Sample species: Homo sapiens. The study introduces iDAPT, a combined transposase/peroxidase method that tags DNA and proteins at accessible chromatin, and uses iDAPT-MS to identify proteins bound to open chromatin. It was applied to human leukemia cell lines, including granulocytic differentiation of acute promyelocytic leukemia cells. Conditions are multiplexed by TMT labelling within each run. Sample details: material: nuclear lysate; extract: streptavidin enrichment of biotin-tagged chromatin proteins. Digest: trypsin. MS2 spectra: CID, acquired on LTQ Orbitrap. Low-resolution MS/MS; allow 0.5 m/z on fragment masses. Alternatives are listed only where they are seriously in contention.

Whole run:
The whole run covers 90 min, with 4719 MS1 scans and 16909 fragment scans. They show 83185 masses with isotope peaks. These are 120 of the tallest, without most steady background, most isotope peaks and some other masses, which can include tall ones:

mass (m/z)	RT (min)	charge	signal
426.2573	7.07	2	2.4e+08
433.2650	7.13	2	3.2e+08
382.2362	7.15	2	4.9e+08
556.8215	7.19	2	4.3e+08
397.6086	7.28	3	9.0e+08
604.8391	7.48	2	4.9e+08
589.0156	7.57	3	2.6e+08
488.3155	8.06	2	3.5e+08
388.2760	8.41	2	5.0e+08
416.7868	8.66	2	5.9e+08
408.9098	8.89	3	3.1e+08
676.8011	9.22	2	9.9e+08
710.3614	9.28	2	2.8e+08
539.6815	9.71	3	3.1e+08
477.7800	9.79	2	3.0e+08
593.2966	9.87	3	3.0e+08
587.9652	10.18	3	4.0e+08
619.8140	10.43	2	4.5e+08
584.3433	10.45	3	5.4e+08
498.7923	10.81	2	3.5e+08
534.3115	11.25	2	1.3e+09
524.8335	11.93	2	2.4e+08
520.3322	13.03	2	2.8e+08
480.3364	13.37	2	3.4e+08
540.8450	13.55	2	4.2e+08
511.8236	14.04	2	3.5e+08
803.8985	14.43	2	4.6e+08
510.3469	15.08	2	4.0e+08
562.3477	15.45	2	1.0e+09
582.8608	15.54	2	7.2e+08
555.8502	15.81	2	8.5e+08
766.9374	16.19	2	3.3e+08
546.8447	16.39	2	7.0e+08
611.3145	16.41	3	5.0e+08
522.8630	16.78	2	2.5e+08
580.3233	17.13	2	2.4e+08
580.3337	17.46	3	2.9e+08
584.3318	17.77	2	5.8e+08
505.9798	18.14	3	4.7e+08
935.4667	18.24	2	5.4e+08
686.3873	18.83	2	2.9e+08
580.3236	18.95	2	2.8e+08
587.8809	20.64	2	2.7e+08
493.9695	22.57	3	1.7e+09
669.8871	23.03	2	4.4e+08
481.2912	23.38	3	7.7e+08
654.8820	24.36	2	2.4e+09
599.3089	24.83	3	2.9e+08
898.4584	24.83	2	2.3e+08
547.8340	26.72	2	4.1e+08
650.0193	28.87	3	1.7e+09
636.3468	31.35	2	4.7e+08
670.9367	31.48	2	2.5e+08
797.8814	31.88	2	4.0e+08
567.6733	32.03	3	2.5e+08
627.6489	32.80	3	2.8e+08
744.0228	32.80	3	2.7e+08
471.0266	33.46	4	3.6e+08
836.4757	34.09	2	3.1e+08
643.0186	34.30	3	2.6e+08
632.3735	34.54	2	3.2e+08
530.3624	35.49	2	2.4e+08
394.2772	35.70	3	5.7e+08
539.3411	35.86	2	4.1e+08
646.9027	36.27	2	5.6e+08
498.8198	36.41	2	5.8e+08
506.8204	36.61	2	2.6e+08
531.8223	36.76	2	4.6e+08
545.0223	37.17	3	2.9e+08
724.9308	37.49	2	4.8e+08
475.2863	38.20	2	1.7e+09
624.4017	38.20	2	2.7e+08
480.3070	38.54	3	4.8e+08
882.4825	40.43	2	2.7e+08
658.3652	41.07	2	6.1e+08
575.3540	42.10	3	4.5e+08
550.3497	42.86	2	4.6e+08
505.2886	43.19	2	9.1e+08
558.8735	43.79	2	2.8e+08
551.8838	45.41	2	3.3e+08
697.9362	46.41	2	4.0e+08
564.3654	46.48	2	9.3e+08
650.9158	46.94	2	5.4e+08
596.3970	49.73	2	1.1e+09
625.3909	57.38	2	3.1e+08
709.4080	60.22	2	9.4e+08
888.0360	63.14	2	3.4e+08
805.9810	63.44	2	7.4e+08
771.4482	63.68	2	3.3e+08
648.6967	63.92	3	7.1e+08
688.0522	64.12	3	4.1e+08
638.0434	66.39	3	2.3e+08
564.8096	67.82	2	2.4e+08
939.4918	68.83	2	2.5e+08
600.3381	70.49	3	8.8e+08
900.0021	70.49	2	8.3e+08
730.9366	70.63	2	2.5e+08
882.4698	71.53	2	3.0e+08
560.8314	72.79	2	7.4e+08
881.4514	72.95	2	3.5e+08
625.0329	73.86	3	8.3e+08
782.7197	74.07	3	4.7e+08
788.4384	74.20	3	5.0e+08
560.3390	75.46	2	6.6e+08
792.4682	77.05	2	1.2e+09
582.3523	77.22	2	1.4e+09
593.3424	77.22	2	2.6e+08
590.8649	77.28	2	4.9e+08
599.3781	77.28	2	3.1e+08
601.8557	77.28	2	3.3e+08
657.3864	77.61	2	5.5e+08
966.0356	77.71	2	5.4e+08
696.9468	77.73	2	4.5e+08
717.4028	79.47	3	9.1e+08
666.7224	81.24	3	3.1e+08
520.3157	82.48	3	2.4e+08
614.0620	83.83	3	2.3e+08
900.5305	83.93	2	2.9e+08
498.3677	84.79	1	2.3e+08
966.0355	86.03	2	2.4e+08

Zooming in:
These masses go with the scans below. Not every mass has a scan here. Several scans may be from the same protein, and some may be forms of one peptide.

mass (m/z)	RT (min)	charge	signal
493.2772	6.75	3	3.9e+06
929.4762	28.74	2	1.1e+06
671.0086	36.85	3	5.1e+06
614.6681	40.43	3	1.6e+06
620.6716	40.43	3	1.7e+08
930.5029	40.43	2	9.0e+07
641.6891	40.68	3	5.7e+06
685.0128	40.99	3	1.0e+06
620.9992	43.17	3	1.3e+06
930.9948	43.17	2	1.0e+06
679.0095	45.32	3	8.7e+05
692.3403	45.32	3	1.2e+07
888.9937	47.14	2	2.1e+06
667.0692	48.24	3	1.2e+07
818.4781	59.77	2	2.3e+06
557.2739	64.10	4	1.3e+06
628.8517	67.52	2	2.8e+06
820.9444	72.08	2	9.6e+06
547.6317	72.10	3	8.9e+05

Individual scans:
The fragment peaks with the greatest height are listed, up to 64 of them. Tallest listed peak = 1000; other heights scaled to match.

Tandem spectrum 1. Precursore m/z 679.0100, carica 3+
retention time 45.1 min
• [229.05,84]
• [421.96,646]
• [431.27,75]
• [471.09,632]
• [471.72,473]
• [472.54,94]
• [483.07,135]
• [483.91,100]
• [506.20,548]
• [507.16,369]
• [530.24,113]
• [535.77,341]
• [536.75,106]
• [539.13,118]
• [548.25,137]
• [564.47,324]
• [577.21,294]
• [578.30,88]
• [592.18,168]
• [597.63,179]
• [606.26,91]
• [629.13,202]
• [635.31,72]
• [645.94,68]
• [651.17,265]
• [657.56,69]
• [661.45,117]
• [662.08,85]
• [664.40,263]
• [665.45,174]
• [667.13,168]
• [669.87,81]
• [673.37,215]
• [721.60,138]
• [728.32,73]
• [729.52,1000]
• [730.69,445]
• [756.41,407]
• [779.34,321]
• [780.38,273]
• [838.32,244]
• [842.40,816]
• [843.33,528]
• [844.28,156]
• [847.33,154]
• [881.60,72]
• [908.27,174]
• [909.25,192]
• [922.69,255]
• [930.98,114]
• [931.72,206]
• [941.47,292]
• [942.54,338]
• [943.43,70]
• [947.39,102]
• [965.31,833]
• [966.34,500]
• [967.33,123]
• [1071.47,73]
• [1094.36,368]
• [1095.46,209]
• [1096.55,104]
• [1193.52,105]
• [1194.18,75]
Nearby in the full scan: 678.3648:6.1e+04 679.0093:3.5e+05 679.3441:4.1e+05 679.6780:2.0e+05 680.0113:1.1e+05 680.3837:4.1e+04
Top candidate: [TMT6plex]-VEAAEIVEGEDS[Dehydrated]AYSVR (50%) / [TMT6plex]-VEAAEIVEGEDSAYS[Dehydrated]VR (20%) / [TMT6plex]-VEAAEIVEGED[Dehydrated]SAYSVR (15%)
Localization is not certain.
Peaks accounted for (first sequence):
664.40	y6+
779.34	y7+
908.27	y8+
965.31	y9+
483.07	y9++
1094.36	y10+
1193.52	y11+
597.63	y11++
842.40	b6+
941.47	b7+
535.77	b8++
564.47	b9++
756.41	b13++
838.32	b14++
881.60	b15++
930.98	b16++
506.20	y4-H2O+
577.21	y5-H2O+
947.39	y9-H2O+
578.30	y5-H2O+ M+1
843.33	b6+ M+1
966.34	y9+ M+1
1095.46	y10+ M+1

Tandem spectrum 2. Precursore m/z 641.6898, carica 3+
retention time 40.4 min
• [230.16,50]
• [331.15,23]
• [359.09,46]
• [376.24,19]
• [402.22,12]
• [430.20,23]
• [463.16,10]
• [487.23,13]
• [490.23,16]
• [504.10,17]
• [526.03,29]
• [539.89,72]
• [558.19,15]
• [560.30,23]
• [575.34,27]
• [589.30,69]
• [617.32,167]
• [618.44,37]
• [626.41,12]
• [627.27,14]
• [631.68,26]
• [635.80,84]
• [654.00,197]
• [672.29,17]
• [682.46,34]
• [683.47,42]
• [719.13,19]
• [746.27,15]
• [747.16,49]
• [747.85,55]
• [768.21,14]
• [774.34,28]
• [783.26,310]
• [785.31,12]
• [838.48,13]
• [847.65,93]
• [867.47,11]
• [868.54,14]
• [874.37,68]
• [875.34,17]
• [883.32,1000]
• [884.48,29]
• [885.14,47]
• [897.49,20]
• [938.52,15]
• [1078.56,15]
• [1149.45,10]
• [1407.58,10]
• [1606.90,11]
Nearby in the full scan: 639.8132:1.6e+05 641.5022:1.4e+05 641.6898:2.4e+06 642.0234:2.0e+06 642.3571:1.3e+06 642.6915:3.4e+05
Top candidate: [TMT6plex]-EAGAGGLSIAVEGPSK[TMT6plex] and a sodium ion in place of a proton (+21.982 Da), position not fixed by the fragments (90%)
Peaks accounted for:
560.30	y3+
617.32	y4+
683.47	y12++
747.85	y14++
783.26	y15++
359.09	b1+
430.20	b2+
654.00	b12++
682.46	b13++
331.15	a1+
635.80	parent-H2O+++
618.44	y4+ M+1

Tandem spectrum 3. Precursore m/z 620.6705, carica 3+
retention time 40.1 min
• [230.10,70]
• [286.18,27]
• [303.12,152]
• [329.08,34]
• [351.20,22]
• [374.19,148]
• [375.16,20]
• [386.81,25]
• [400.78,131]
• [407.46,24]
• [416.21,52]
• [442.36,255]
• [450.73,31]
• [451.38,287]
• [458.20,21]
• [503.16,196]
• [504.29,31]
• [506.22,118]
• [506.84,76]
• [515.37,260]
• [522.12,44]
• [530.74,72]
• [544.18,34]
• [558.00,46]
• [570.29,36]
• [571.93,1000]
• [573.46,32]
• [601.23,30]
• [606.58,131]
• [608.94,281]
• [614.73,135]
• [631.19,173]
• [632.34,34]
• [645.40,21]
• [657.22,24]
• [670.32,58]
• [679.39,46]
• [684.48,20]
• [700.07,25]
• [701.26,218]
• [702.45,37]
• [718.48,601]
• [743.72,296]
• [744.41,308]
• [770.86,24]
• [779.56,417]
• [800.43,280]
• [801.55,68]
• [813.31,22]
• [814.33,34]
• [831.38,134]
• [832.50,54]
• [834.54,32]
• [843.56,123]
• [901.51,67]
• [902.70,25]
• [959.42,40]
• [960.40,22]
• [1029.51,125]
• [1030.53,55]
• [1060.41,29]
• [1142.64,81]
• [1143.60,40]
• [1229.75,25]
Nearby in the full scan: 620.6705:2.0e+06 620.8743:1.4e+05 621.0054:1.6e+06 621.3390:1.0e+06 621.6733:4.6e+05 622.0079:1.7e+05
Top candidate: [TMT6plex]-TLQEVTQLSQEAQR (99%)
Peaks accounted for:
303.12	y2+
374.19	y3+
503.16	y4+
631.19	y5+
718.48	y6+
831.38	y7+
959.42	y8+
1060.41	y9+
530.74	y9++
800.43	b5+
400.78	b5++
901.51	b6+
451.38	b6++
1029.51	b7+
515.37	b7++
1142.64	b8+
571.93	b8++
1229.75	b9+
679.39	b10++
743.72	b11++
779.56	b12++
843.56	b13++
814.33	y7-NH3+
506.22	b7-H2O++
606.58	b9-H2O++
670.32	b10-H2O++
701.26	b4+ or y6-NH3+
614.73	parent-H2O+++
375.16	y3+ M+1
504.29	y4+ M+1
632.34	y5+ M+1
801.55	b5+ M+1
832.50	y7+ M+1
902.70	b6+ M+1
960.40	y8+ M+1
1030.53	b7+ M+1
1143.60	b8+ M+1

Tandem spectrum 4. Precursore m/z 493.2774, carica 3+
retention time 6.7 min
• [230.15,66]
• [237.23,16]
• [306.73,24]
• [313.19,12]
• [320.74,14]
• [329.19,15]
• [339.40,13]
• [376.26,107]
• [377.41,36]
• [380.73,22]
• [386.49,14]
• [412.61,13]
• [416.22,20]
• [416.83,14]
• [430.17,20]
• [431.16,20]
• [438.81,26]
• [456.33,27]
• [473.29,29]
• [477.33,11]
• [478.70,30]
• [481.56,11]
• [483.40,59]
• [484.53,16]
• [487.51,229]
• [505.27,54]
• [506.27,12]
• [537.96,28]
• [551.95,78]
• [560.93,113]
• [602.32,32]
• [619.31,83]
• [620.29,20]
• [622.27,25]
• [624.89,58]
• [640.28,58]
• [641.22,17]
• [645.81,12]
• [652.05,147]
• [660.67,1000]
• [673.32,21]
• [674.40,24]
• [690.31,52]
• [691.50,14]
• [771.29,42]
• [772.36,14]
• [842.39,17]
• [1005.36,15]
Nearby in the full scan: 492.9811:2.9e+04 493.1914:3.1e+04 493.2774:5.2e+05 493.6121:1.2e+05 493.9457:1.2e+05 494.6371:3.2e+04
Top candidate: [TMT6plex]-SRPSMANEK[TMT6plex] (99%)
Peaks accounted for:
376.26	y1+
505.27	y2+
619.31	y3+
690.31	y4+
473.29	b2+
430.17	b6++
551.95	b8++
602.32	y3-NH3+
673.32	y4-NH3+
456.33	b2-NH3+
640.28	b4-NH3+
377.41	y1+ M+1
506.27	y2+ M+1
620.29	y3+ M+1
641.22	b4-NH3+ M+1
691.50	y4+ M+1

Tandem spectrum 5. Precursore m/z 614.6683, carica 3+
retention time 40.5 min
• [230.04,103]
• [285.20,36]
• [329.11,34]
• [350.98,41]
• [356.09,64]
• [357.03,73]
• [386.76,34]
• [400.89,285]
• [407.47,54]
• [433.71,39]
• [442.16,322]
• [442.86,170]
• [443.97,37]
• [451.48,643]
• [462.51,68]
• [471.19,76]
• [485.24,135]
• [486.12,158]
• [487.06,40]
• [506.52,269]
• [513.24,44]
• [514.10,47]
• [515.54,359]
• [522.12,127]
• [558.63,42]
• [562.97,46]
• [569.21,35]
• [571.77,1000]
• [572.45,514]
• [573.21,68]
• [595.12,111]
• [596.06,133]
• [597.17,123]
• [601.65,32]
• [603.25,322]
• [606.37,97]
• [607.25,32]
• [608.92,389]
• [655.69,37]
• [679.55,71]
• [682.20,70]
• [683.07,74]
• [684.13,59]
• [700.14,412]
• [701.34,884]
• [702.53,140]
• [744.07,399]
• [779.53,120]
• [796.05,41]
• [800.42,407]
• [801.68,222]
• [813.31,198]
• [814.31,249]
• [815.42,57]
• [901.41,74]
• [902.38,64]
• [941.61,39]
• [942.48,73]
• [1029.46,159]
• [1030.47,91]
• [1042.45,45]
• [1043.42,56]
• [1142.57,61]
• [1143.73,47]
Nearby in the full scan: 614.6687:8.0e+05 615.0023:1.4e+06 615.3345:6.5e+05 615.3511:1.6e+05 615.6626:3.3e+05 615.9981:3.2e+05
Top candidate: unknown

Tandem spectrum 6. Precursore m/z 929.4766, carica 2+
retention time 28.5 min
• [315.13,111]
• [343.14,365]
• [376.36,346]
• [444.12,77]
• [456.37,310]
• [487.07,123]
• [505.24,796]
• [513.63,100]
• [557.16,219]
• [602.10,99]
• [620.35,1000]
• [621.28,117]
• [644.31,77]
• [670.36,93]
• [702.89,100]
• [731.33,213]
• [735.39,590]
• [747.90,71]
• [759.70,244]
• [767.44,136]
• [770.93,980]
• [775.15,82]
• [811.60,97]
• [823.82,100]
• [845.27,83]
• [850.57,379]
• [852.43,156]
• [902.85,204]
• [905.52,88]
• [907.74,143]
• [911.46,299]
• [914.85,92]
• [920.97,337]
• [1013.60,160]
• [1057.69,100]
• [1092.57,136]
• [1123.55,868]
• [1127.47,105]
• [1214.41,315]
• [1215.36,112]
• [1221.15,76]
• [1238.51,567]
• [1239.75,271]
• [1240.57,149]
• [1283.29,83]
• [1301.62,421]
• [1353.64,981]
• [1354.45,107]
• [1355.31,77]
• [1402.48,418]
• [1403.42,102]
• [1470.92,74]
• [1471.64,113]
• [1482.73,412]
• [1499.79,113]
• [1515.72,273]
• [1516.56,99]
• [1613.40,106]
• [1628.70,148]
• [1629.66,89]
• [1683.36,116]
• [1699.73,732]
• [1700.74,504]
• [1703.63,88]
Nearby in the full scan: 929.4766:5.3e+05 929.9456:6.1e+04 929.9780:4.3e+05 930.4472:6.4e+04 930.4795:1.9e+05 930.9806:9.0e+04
Top candidate: [TMT6plex]-LLTSSNYDDDEK[TMT6plex] (99%)
Peaks accounted for:
376.36	y1+
505.24	y2+
620.35	y3+
735.39	y4+
850.57	y5+
1013.60	y6+
1127.47	y7+
1214.41	y8+
1301.62	y9+
1402.48	y10+
1515.72	y11+
343.14	b1+
456.37	b2+
557.16	b3+
644.31	b4+
731.33	b5+
845.27	b6+
1123.55	b8+
1238.51	b9+
1353.64	b10+
1482.73	b11+
315.13	a1+
621.28	y3+ M+1
1215.36	y8+ M+1
1354.45	b10+ M+1
1403.42	y10+ M+1
1516.56	y11+ M+1

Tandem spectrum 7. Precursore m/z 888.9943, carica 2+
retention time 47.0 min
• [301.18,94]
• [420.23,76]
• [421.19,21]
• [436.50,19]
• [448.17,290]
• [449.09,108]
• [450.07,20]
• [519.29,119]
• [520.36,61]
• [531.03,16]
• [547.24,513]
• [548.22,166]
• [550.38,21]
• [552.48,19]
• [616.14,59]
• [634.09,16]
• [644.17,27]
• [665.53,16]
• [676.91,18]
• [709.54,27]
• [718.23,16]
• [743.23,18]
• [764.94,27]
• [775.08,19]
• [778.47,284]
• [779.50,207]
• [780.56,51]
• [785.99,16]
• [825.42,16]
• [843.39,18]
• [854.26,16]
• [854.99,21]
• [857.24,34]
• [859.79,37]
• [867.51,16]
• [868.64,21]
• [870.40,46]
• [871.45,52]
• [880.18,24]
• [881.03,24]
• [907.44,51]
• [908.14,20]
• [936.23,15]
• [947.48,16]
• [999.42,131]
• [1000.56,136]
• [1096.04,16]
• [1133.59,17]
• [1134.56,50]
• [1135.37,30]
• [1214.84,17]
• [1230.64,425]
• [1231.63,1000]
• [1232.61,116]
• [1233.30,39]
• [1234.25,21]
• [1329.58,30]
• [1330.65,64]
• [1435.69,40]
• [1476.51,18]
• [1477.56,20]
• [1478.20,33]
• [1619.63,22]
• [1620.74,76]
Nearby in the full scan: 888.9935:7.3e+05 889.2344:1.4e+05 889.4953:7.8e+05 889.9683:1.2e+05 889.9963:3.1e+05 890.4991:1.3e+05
Top candidate: [TMT6plex]-AFVPPEEPPLQPAR (75%)
Peaks accounted for:
778.47	y7+
907.44	y8+
1230.64	y11+
1329.58	y12+
301.18	b1+
448.17	b2+
547.24	b3+
870.40	b6+
999.42	b7+
420.23	a2+
519.29	a3+
449.09	b2+ M+1
548.22	b3+ M+1

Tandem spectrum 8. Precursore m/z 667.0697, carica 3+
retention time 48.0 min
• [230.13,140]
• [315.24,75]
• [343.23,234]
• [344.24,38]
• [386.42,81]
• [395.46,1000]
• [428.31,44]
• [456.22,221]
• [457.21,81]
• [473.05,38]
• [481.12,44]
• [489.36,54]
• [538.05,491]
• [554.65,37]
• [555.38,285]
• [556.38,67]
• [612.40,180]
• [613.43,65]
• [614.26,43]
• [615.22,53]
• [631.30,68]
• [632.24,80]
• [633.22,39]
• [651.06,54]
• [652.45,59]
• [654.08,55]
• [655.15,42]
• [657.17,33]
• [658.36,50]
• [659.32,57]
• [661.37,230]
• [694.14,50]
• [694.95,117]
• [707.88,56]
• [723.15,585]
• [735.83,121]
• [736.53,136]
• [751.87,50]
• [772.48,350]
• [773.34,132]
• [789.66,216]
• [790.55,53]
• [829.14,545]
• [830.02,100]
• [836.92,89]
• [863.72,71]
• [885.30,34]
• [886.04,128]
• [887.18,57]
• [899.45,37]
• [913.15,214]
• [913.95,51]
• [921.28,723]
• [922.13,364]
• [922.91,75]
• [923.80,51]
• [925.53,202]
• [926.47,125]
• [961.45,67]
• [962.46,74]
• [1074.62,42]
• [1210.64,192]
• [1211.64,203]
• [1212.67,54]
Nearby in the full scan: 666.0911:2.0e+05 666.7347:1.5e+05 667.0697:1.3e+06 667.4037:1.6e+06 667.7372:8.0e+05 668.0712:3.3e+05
Top candidate: [TMT6plex]-ILVGPSEIGDASK[TMT6plex]VR (99%)
Peaks accounted for:
631.30	y3+
789.66	y5+
395.46	y5++
961.45	y7+
1074.62	y8+
538.05	y8++
723.15	y12++
772.48	y13++
829.14	y14++
343.23	b1+
456.22	b2+
555.38	b3+
612.40	b4+
925.53	b7+
1210.64	b10+
863.72	b13++
913.15	b14++
632.24	b11-H2O++
315.24	a1+
428.31	a2+
661.37	parent-H2O+++
457.21	b2+ M+1
556.38	b3+ M+1
790.55	y5+ M+1
926.47	b7+ M+1

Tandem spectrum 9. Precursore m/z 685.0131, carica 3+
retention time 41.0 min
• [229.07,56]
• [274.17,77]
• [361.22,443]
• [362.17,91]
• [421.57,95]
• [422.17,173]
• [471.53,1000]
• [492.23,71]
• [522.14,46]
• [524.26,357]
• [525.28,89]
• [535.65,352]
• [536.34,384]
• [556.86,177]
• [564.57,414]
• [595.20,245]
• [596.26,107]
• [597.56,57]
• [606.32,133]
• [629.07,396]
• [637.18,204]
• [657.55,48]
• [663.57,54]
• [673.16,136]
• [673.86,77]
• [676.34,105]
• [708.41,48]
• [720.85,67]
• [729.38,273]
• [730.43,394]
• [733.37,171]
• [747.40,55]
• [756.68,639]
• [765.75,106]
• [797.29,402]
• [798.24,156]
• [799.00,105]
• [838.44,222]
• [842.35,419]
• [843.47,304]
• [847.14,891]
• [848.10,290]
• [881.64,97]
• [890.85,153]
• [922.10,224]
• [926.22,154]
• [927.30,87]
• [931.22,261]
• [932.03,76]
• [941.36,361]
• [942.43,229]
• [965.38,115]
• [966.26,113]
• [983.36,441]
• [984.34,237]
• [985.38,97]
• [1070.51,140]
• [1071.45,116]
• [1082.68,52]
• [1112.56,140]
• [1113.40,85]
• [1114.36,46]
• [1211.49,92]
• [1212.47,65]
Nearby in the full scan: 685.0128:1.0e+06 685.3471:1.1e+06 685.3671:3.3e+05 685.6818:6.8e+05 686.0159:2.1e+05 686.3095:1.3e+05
Top candidate: [TMT6plex]-VEAAEIVEGEDSAYSVR (99%)
Peaks accounted for:
274.17	y2+
361.22	y3+
524.26	y4+
595.20	y5+
797.29	y7+
926.22	y8+
983.36	y9+
492.23	y9++
1112.56	y10+
556.86	y10++
1211.49	y11+
606.32	y11++
729.38	b5+
842.35	b6+
941.36	b7+
1070.51	b8+
535.65	b8++
564.57	b9++
629.07	b10++
765.75	b13++
847.14	b14++
890.85	b15++
720.85	b12-H2O++
881.64	b15-H2O++
362.17	y3+ M+1
525.28	y4+ M+1
596.26	y5+ M+1
927.30	y8+ M+1
942.43	b7+ M+1
984.34	y9+ M+1
1071.45	b8+ M+1
1113.40	y10+ M+1
1212.47	y11+ M+1

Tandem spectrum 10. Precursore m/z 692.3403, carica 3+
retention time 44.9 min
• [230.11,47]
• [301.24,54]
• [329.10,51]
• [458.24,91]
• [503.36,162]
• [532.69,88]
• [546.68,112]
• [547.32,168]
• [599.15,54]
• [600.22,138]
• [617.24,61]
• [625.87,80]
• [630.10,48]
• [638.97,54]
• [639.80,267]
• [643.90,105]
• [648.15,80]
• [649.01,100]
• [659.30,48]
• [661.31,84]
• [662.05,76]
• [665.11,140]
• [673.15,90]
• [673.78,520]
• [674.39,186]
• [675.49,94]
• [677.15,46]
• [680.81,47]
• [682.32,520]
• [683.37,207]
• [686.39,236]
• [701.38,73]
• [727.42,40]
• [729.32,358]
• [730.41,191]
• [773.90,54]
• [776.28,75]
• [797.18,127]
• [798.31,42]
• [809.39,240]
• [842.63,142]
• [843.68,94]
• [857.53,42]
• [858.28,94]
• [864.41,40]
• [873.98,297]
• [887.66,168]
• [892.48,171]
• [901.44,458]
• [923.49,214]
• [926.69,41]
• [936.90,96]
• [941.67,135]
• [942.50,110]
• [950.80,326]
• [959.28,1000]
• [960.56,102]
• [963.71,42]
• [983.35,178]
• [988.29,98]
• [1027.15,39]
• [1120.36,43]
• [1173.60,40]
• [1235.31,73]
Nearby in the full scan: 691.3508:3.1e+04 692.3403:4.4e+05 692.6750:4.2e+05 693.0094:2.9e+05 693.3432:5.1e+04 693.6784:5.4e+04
Compared with scan 9, the neutral mass is about 21.98 Da heavier. Recurring here: scan 9's b5+, b7+, y7+ and y9+. Moved by the same mass, divided by the ion's charge: scan 9's b8++ to 546.68, b10++ to 639.80, b13++ to 776.28, b14++ to 858.28, b15++ to 901.44.
Top candidate: [TMT6plex]-VEAAEIVEGEDSAYSVR + a sodium ion in place of a proton (+21.982 Da) (site open) (90%)
Peaks accounted for:
682.32	y6+
797.18	y7+
983.35	y9+
617.24	y11++
673.78	y12++
773.90	y14++
809.39	y15++
873.98	y16++
329.10	b1+
458.24	b2+
600.22	b4+
729.32	b5+
941.67	b7+
546.68	b8++
639.80	b10++
776.28	b13++
858.28	b14++
901.44	b15++
950.80	b16++
923.49	b7-H2O+
892.48	b15-H2O++
301.24	a1+
701.38	a5+
686.39	parent-H2O+++
683.37	y6+ M+1
730.41	b5+ M+1
798.31	y7+ M+1

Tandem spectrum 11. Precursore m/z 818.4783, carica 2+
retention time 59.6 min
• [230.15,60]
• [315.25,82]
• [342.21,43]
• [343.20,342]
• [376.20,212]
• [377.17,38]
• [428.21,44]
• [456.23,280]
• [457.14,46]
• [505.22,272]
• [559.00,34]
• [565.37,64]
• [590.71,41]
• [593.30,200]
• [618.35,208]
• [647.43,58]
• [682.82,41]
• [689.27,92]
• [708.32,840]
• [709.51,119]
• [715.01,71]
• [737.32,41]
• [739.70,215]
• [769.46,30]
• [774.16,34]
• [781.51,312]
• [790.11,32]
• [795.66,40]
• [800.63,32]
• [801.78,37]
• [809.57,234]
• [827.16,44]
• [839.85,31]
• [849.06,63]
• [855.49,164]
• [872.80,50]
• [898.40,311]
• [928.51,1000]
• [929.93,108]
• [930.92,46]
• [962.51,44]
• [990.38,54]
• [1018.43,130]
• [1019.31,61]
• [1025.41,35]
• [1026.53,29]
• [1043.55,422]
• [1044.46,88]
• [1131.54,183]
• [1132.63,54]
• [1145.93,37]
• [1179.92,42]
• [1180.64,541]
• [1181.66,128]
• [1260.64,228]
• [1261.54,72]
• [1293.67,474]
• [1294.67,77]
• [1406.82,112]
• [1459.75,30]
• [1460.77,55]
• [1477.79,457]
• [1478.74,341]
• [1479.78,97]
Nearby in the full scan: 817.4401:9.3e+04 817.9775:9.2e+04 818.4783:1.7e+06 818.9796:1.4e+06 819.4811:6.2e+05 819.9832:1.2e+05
Top candidate: [TMT6plex]-ILHDFYIEK[TMT6plex] (99%)
Peaks accounted for:
376.20	y1+
505.22	y2+
618.35	y3+
781.51	y4+
928.51	y5+
1043.55	y6+
1180.64	y7+
590.71	y7++
1293.67	y8+
647.43	y8++
343.20	b1+
456.23	b2+
593.30	b3+
708.32	b4+
855.49	b5+
1018.43	b6+
1131.54	b7+
1260.64	b8+
1025.41	y6-H2O+
315.25	a1+
565.37	a3+
809.57	parent-H2O++
377.17	y1+ M+1
457.14	b2+ M+1
709.51	b4+ M+1
1019.31	b6+ M+1
1044.46	y6+ M+1
1132.63	b7+ M+1
1181.66	y7+ M+1
1261.54	b8+ M+1
1294.67	y8+ M+1

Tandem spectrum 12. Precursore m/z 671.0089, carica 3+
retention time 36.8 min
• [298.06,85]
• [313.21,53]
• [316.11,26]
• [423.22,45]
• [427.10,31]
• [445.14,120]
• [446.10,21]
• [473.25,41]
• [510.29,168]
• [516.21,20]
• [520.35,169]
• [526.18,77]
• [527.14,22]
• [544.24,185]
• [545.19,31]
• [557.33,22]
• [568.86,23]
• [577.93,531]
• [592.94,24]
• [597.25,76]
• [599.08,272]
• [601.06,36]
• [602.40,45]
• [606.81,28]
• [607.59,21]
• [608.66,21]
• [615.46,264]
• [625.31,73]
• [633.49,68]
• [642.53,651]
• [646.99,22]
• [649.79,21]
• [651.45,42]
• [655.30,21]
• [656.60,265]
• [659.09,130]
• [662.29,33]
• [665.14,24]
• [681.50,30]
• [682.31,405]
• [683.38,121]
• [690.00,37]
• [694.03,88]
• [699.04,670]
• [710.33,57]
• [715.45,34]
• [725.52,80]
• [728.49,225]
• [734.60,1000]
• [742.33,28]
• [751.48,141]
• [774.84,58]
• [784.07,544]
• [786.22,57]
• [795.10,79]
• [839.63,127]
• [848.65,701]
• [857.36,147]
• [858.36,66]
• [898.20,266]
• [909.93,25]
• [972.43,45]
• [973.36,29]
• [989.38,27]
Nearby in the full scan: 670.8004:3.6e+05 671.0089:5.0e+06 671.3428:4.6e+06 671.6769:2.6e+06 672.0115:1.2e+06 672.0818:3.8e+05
Top candidate: DTVEVALEDK[TMT6plex]GDSTFR (99%)
Peaks accounted for:
423.22	y3+
510.29	y4+
625.31	y5+
682.31	y6+
520.35	y7++
577.93	y8++
642.53	y9++
699.04	y10++
734.60	y11++
784.07	y12++
848.65	y13++
898.20	y14++
599.08	y14+++
316.11	b3+
445.14	b4+
544.24	b5+
728.49	b7+
857.36	b8+
972.43	b9+
694.03	b11++
751.48	b12++
725.52	y11-H2O++
839.63	y13-H2O++
298.06	b3-H2O+
597.25	b6-H2O+
710.33	b7-H2O+
656.60	b10-H2O++
446.10	b4+ M+1
545.19	b5+ M+1
683.38	y6+ M+1
858.36	b8+ M+1
973.36	b9+ M+1

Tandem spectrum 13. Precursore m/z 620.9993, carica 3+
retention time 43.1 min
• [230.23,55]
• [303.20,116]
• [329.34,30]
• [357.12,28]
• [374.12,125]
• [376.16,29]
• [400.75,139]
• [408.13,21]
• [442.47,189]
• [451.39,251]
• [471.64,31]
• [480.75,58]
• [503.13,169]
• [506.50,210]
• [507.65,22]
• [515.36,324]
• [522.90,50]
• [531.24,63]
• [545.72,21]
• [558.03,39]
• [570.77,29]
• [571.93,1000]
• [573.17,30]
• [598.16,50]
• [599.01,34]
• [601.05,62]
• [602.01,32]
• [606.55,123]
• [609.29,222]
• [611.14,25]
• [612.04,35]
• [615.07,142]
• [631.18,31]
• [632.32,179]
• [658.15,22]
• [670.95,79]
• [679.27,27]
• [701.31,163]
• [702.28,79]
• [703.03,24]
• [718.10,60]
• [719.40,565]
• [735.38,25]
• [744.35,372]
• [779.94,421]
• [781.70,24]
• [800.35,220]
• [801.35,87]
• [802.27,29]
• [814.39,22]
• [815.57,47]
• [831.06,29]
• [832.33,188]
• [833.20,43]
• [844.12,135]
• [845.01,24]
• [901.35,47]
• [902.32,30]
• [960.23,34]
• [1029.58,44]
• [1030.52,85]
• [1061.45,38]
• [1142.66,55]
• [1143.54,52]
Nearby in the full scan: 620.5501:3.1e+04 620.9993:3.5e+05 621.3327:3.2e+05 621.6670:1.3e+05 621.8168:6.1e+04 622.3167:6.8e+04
Against scan 3, this peptide measures about 0.99 Da heavier. Shared peaks include that scan's b6++, b7+, b7++, b8+, b8++, b12++, y3+ and y4+.
Top candidate: [TMT6plex]-TLQEVTQLSQ[Deamidated]EAQR (98%)
Peaks accounted for:
374.12	y3+
503.13	y4+
632.32	y5+
719.40	y6+
832.33	y7+
480.75	y8++
1061.45	y9+
531.24	y9++
701.31	b4+
800.35	b5+
400.75	b5++
901.35	b6+
451.39	b6++
1029.58	b7+
515.36	b7++
1142.66	b8+
571.93	b8++
744.35	b11++
779.94	b12++
844.12	b13++
357.12	y3-NH3+
506.50	b7-H2O++
606.55	b9-H2O++
303.20	y2+ or a1+
801.35	b5+ M+1
833.20	y7+ M+1
902.32	b6+ M+1

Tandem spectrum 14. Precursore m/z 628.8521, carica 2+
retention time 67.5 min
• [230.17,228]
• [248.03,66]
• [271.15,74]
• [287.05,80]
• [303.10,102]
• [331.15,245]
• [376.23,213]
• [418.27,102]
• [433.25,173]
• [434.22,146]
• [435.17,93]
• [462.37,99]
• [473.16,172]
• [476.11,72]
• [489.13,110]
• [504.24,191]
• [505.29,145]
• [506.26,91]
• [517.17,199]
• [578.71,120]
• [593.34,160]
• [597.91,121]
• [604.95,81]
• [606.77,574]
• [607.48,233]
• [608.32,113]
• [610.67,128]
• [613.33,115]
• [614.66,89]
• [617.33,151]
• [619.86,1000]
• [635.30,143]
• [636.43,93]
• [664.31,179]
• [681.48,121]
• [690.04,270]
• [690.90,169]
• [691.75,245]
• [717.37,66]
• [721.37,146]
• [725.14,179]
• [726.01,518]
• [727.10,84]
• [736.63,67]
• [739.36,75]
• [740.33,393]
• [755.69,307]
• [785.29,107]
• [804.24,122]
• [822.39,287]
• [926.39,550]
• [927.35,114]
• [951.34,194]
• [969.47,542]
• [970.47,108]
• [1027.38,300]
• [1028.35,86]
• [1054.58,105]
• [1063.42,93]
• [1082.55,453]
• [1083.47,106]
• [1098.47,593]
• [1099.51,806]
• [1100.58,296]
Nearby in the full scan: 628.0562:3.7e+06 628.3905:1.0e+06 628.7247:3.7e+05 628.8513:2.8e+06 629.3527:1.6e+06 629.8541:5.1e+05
Top candidate: [TMT6plex]-TWFGTFIR (99%)
Peaks accounted for:
593.34	y5+
740.33	y6+
926.39	y7+
331.15	b1+
517.17	b2+
664.31	b3+
721.37	b4+
822.39	b5+
969.47	b6+
1082.55	b7+
271.15	y2-NH3+
303.10	a1+
1054.58	a7+
619.86	parent-H2O++
927.35	y7+ M+1
970.47	b6+ M+1
1083.47	b7+ M+1

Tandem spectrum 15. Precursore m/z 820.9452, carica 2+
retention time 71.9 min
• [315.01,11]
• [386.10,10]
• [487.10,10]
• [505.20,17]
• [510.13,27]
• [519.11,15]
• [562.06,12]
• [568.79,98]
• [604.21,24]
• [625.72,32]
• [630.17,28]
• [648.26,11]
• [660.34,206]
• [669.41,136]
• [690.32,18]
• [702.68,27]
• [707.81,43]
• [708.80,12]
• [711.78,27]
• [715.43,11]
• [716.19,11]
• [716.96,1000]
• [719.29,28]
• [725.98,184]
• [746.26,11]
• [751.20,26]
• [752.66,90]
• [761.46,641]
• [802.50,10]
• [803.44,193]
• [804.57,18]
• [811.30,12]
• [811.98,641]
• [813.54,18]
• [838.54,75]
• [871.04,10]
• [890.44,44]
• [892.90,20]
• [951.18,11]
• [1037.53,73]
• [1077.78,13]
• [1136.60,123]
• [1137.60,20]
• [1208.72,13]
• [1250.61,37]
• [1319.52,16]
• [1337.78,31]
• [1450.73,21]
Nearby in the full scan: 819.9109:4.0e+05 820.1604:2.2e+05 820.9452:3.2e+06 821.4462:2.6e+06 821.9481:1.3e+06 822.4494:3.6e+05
Top candidate: [TMT6plex]-GFQQISFVNSIAT (99%)
Peaks accounted for:
505.20	y5+
604.21	y6+
838.54	y8+
690.32	b4+
803.44	b5+
890.44	b6+
1037.53	b7+
1136.60	b8+
1250.61	b9+
1450.73	b11+
811.98	parent-H2O++
804.57	b5+ M+1
1137.60	b8+ M+1

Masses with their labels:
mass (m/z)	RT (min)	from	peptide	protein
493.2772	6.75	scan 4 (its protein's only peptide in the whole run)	[TMT6plex]-SRPSMANEK[TMT6plex]	SPTY2D1 (rests on one peptide)
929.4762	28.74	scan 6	[TMT6plex]-LLTSSNYDDDEK[TMT6plex]	TOP2A (or a close relative)
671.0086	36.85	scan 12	DTVEVALEDK[TMT6plex]GDSTFR	FLNC
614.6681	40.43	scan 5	no label	-
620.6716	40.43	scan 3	[TMT6plex]-TLQEVTQLSQEAQR	HADHA
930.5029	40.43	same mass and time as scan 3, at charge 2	[TMT6plex]-TLQEVTQLSQEAQR	HADHA
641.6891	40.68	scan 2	[TMT6plex]-EAGAGGLSIAVEGPSK[TMT6plex] + a sodium ion in place of a proton (+21.982 Da) (site open)	FLNC (or a close relative)
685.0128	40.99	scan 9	[TMT6plex]-VEAAEIVEGEDSAYSVR	FLNC
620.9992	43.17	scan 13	[TMT6plex]-TLQEVTQLSQ[Deamidated]EAQR	HADHA
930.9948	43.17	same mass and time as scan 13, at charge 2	[TMT6plex]-TLQEVTQLSQ[Deamidated]EAQR	HADHA
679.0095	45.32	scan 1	[TMT6plex]-VEAAEIVEGEDS[Dehydrated]AYSVR (site uncertain)	FLNC
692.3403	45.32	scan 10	[TMT6plex]-VEAAEIVEGEDSAYSVR plus a sodium ion in place of a proton (+21.982 Da), site not determined	FLNC
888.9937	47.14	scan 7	[TMT6plex]-AFVPPEEPPLQPAR (uncertain)	BOP1, if the peptide is right
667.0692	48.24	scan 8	[TMT6plex]-ILVGPSEIGDASK[TMT6plex]VR	FLNC
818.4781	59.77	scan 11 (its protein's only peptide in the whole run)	[TMT6plex]-ILHDFYIEK[TMT6plex]	RPAP3 (rests on one peptide)
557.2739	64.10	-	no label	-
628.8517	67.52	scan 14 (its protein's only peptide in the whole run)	[TMT6plex]-TWFGTFIR	INTS2 (rests on one peptide)
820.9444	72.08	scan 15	[TMT6plex]-GFQQISFVNSIAT	TOP2A (or a close relative)
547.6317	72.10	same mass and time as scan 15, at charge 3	[TMT6plex]-GFQQISFVNSIAT	TOP2A (or a close relative)

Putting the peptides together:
- Scans 1, 2, 8, 9, 10 and 12: 4 peptides of Filamin-C (FLNC, Q14315). These scans cover residues 422-437, 2031-2045, 2261-2277 and 2341-2356 of its 2725 residues. 1 of the peptides could also come from a close relative.
- Scans 6 and 15: 2 peptides of DNA topoisomerase 2-alpha (TOP2A, P11388). These scans cover residues 145-156 and 307-319 of its 1531 residues. Each could also come from a close relative.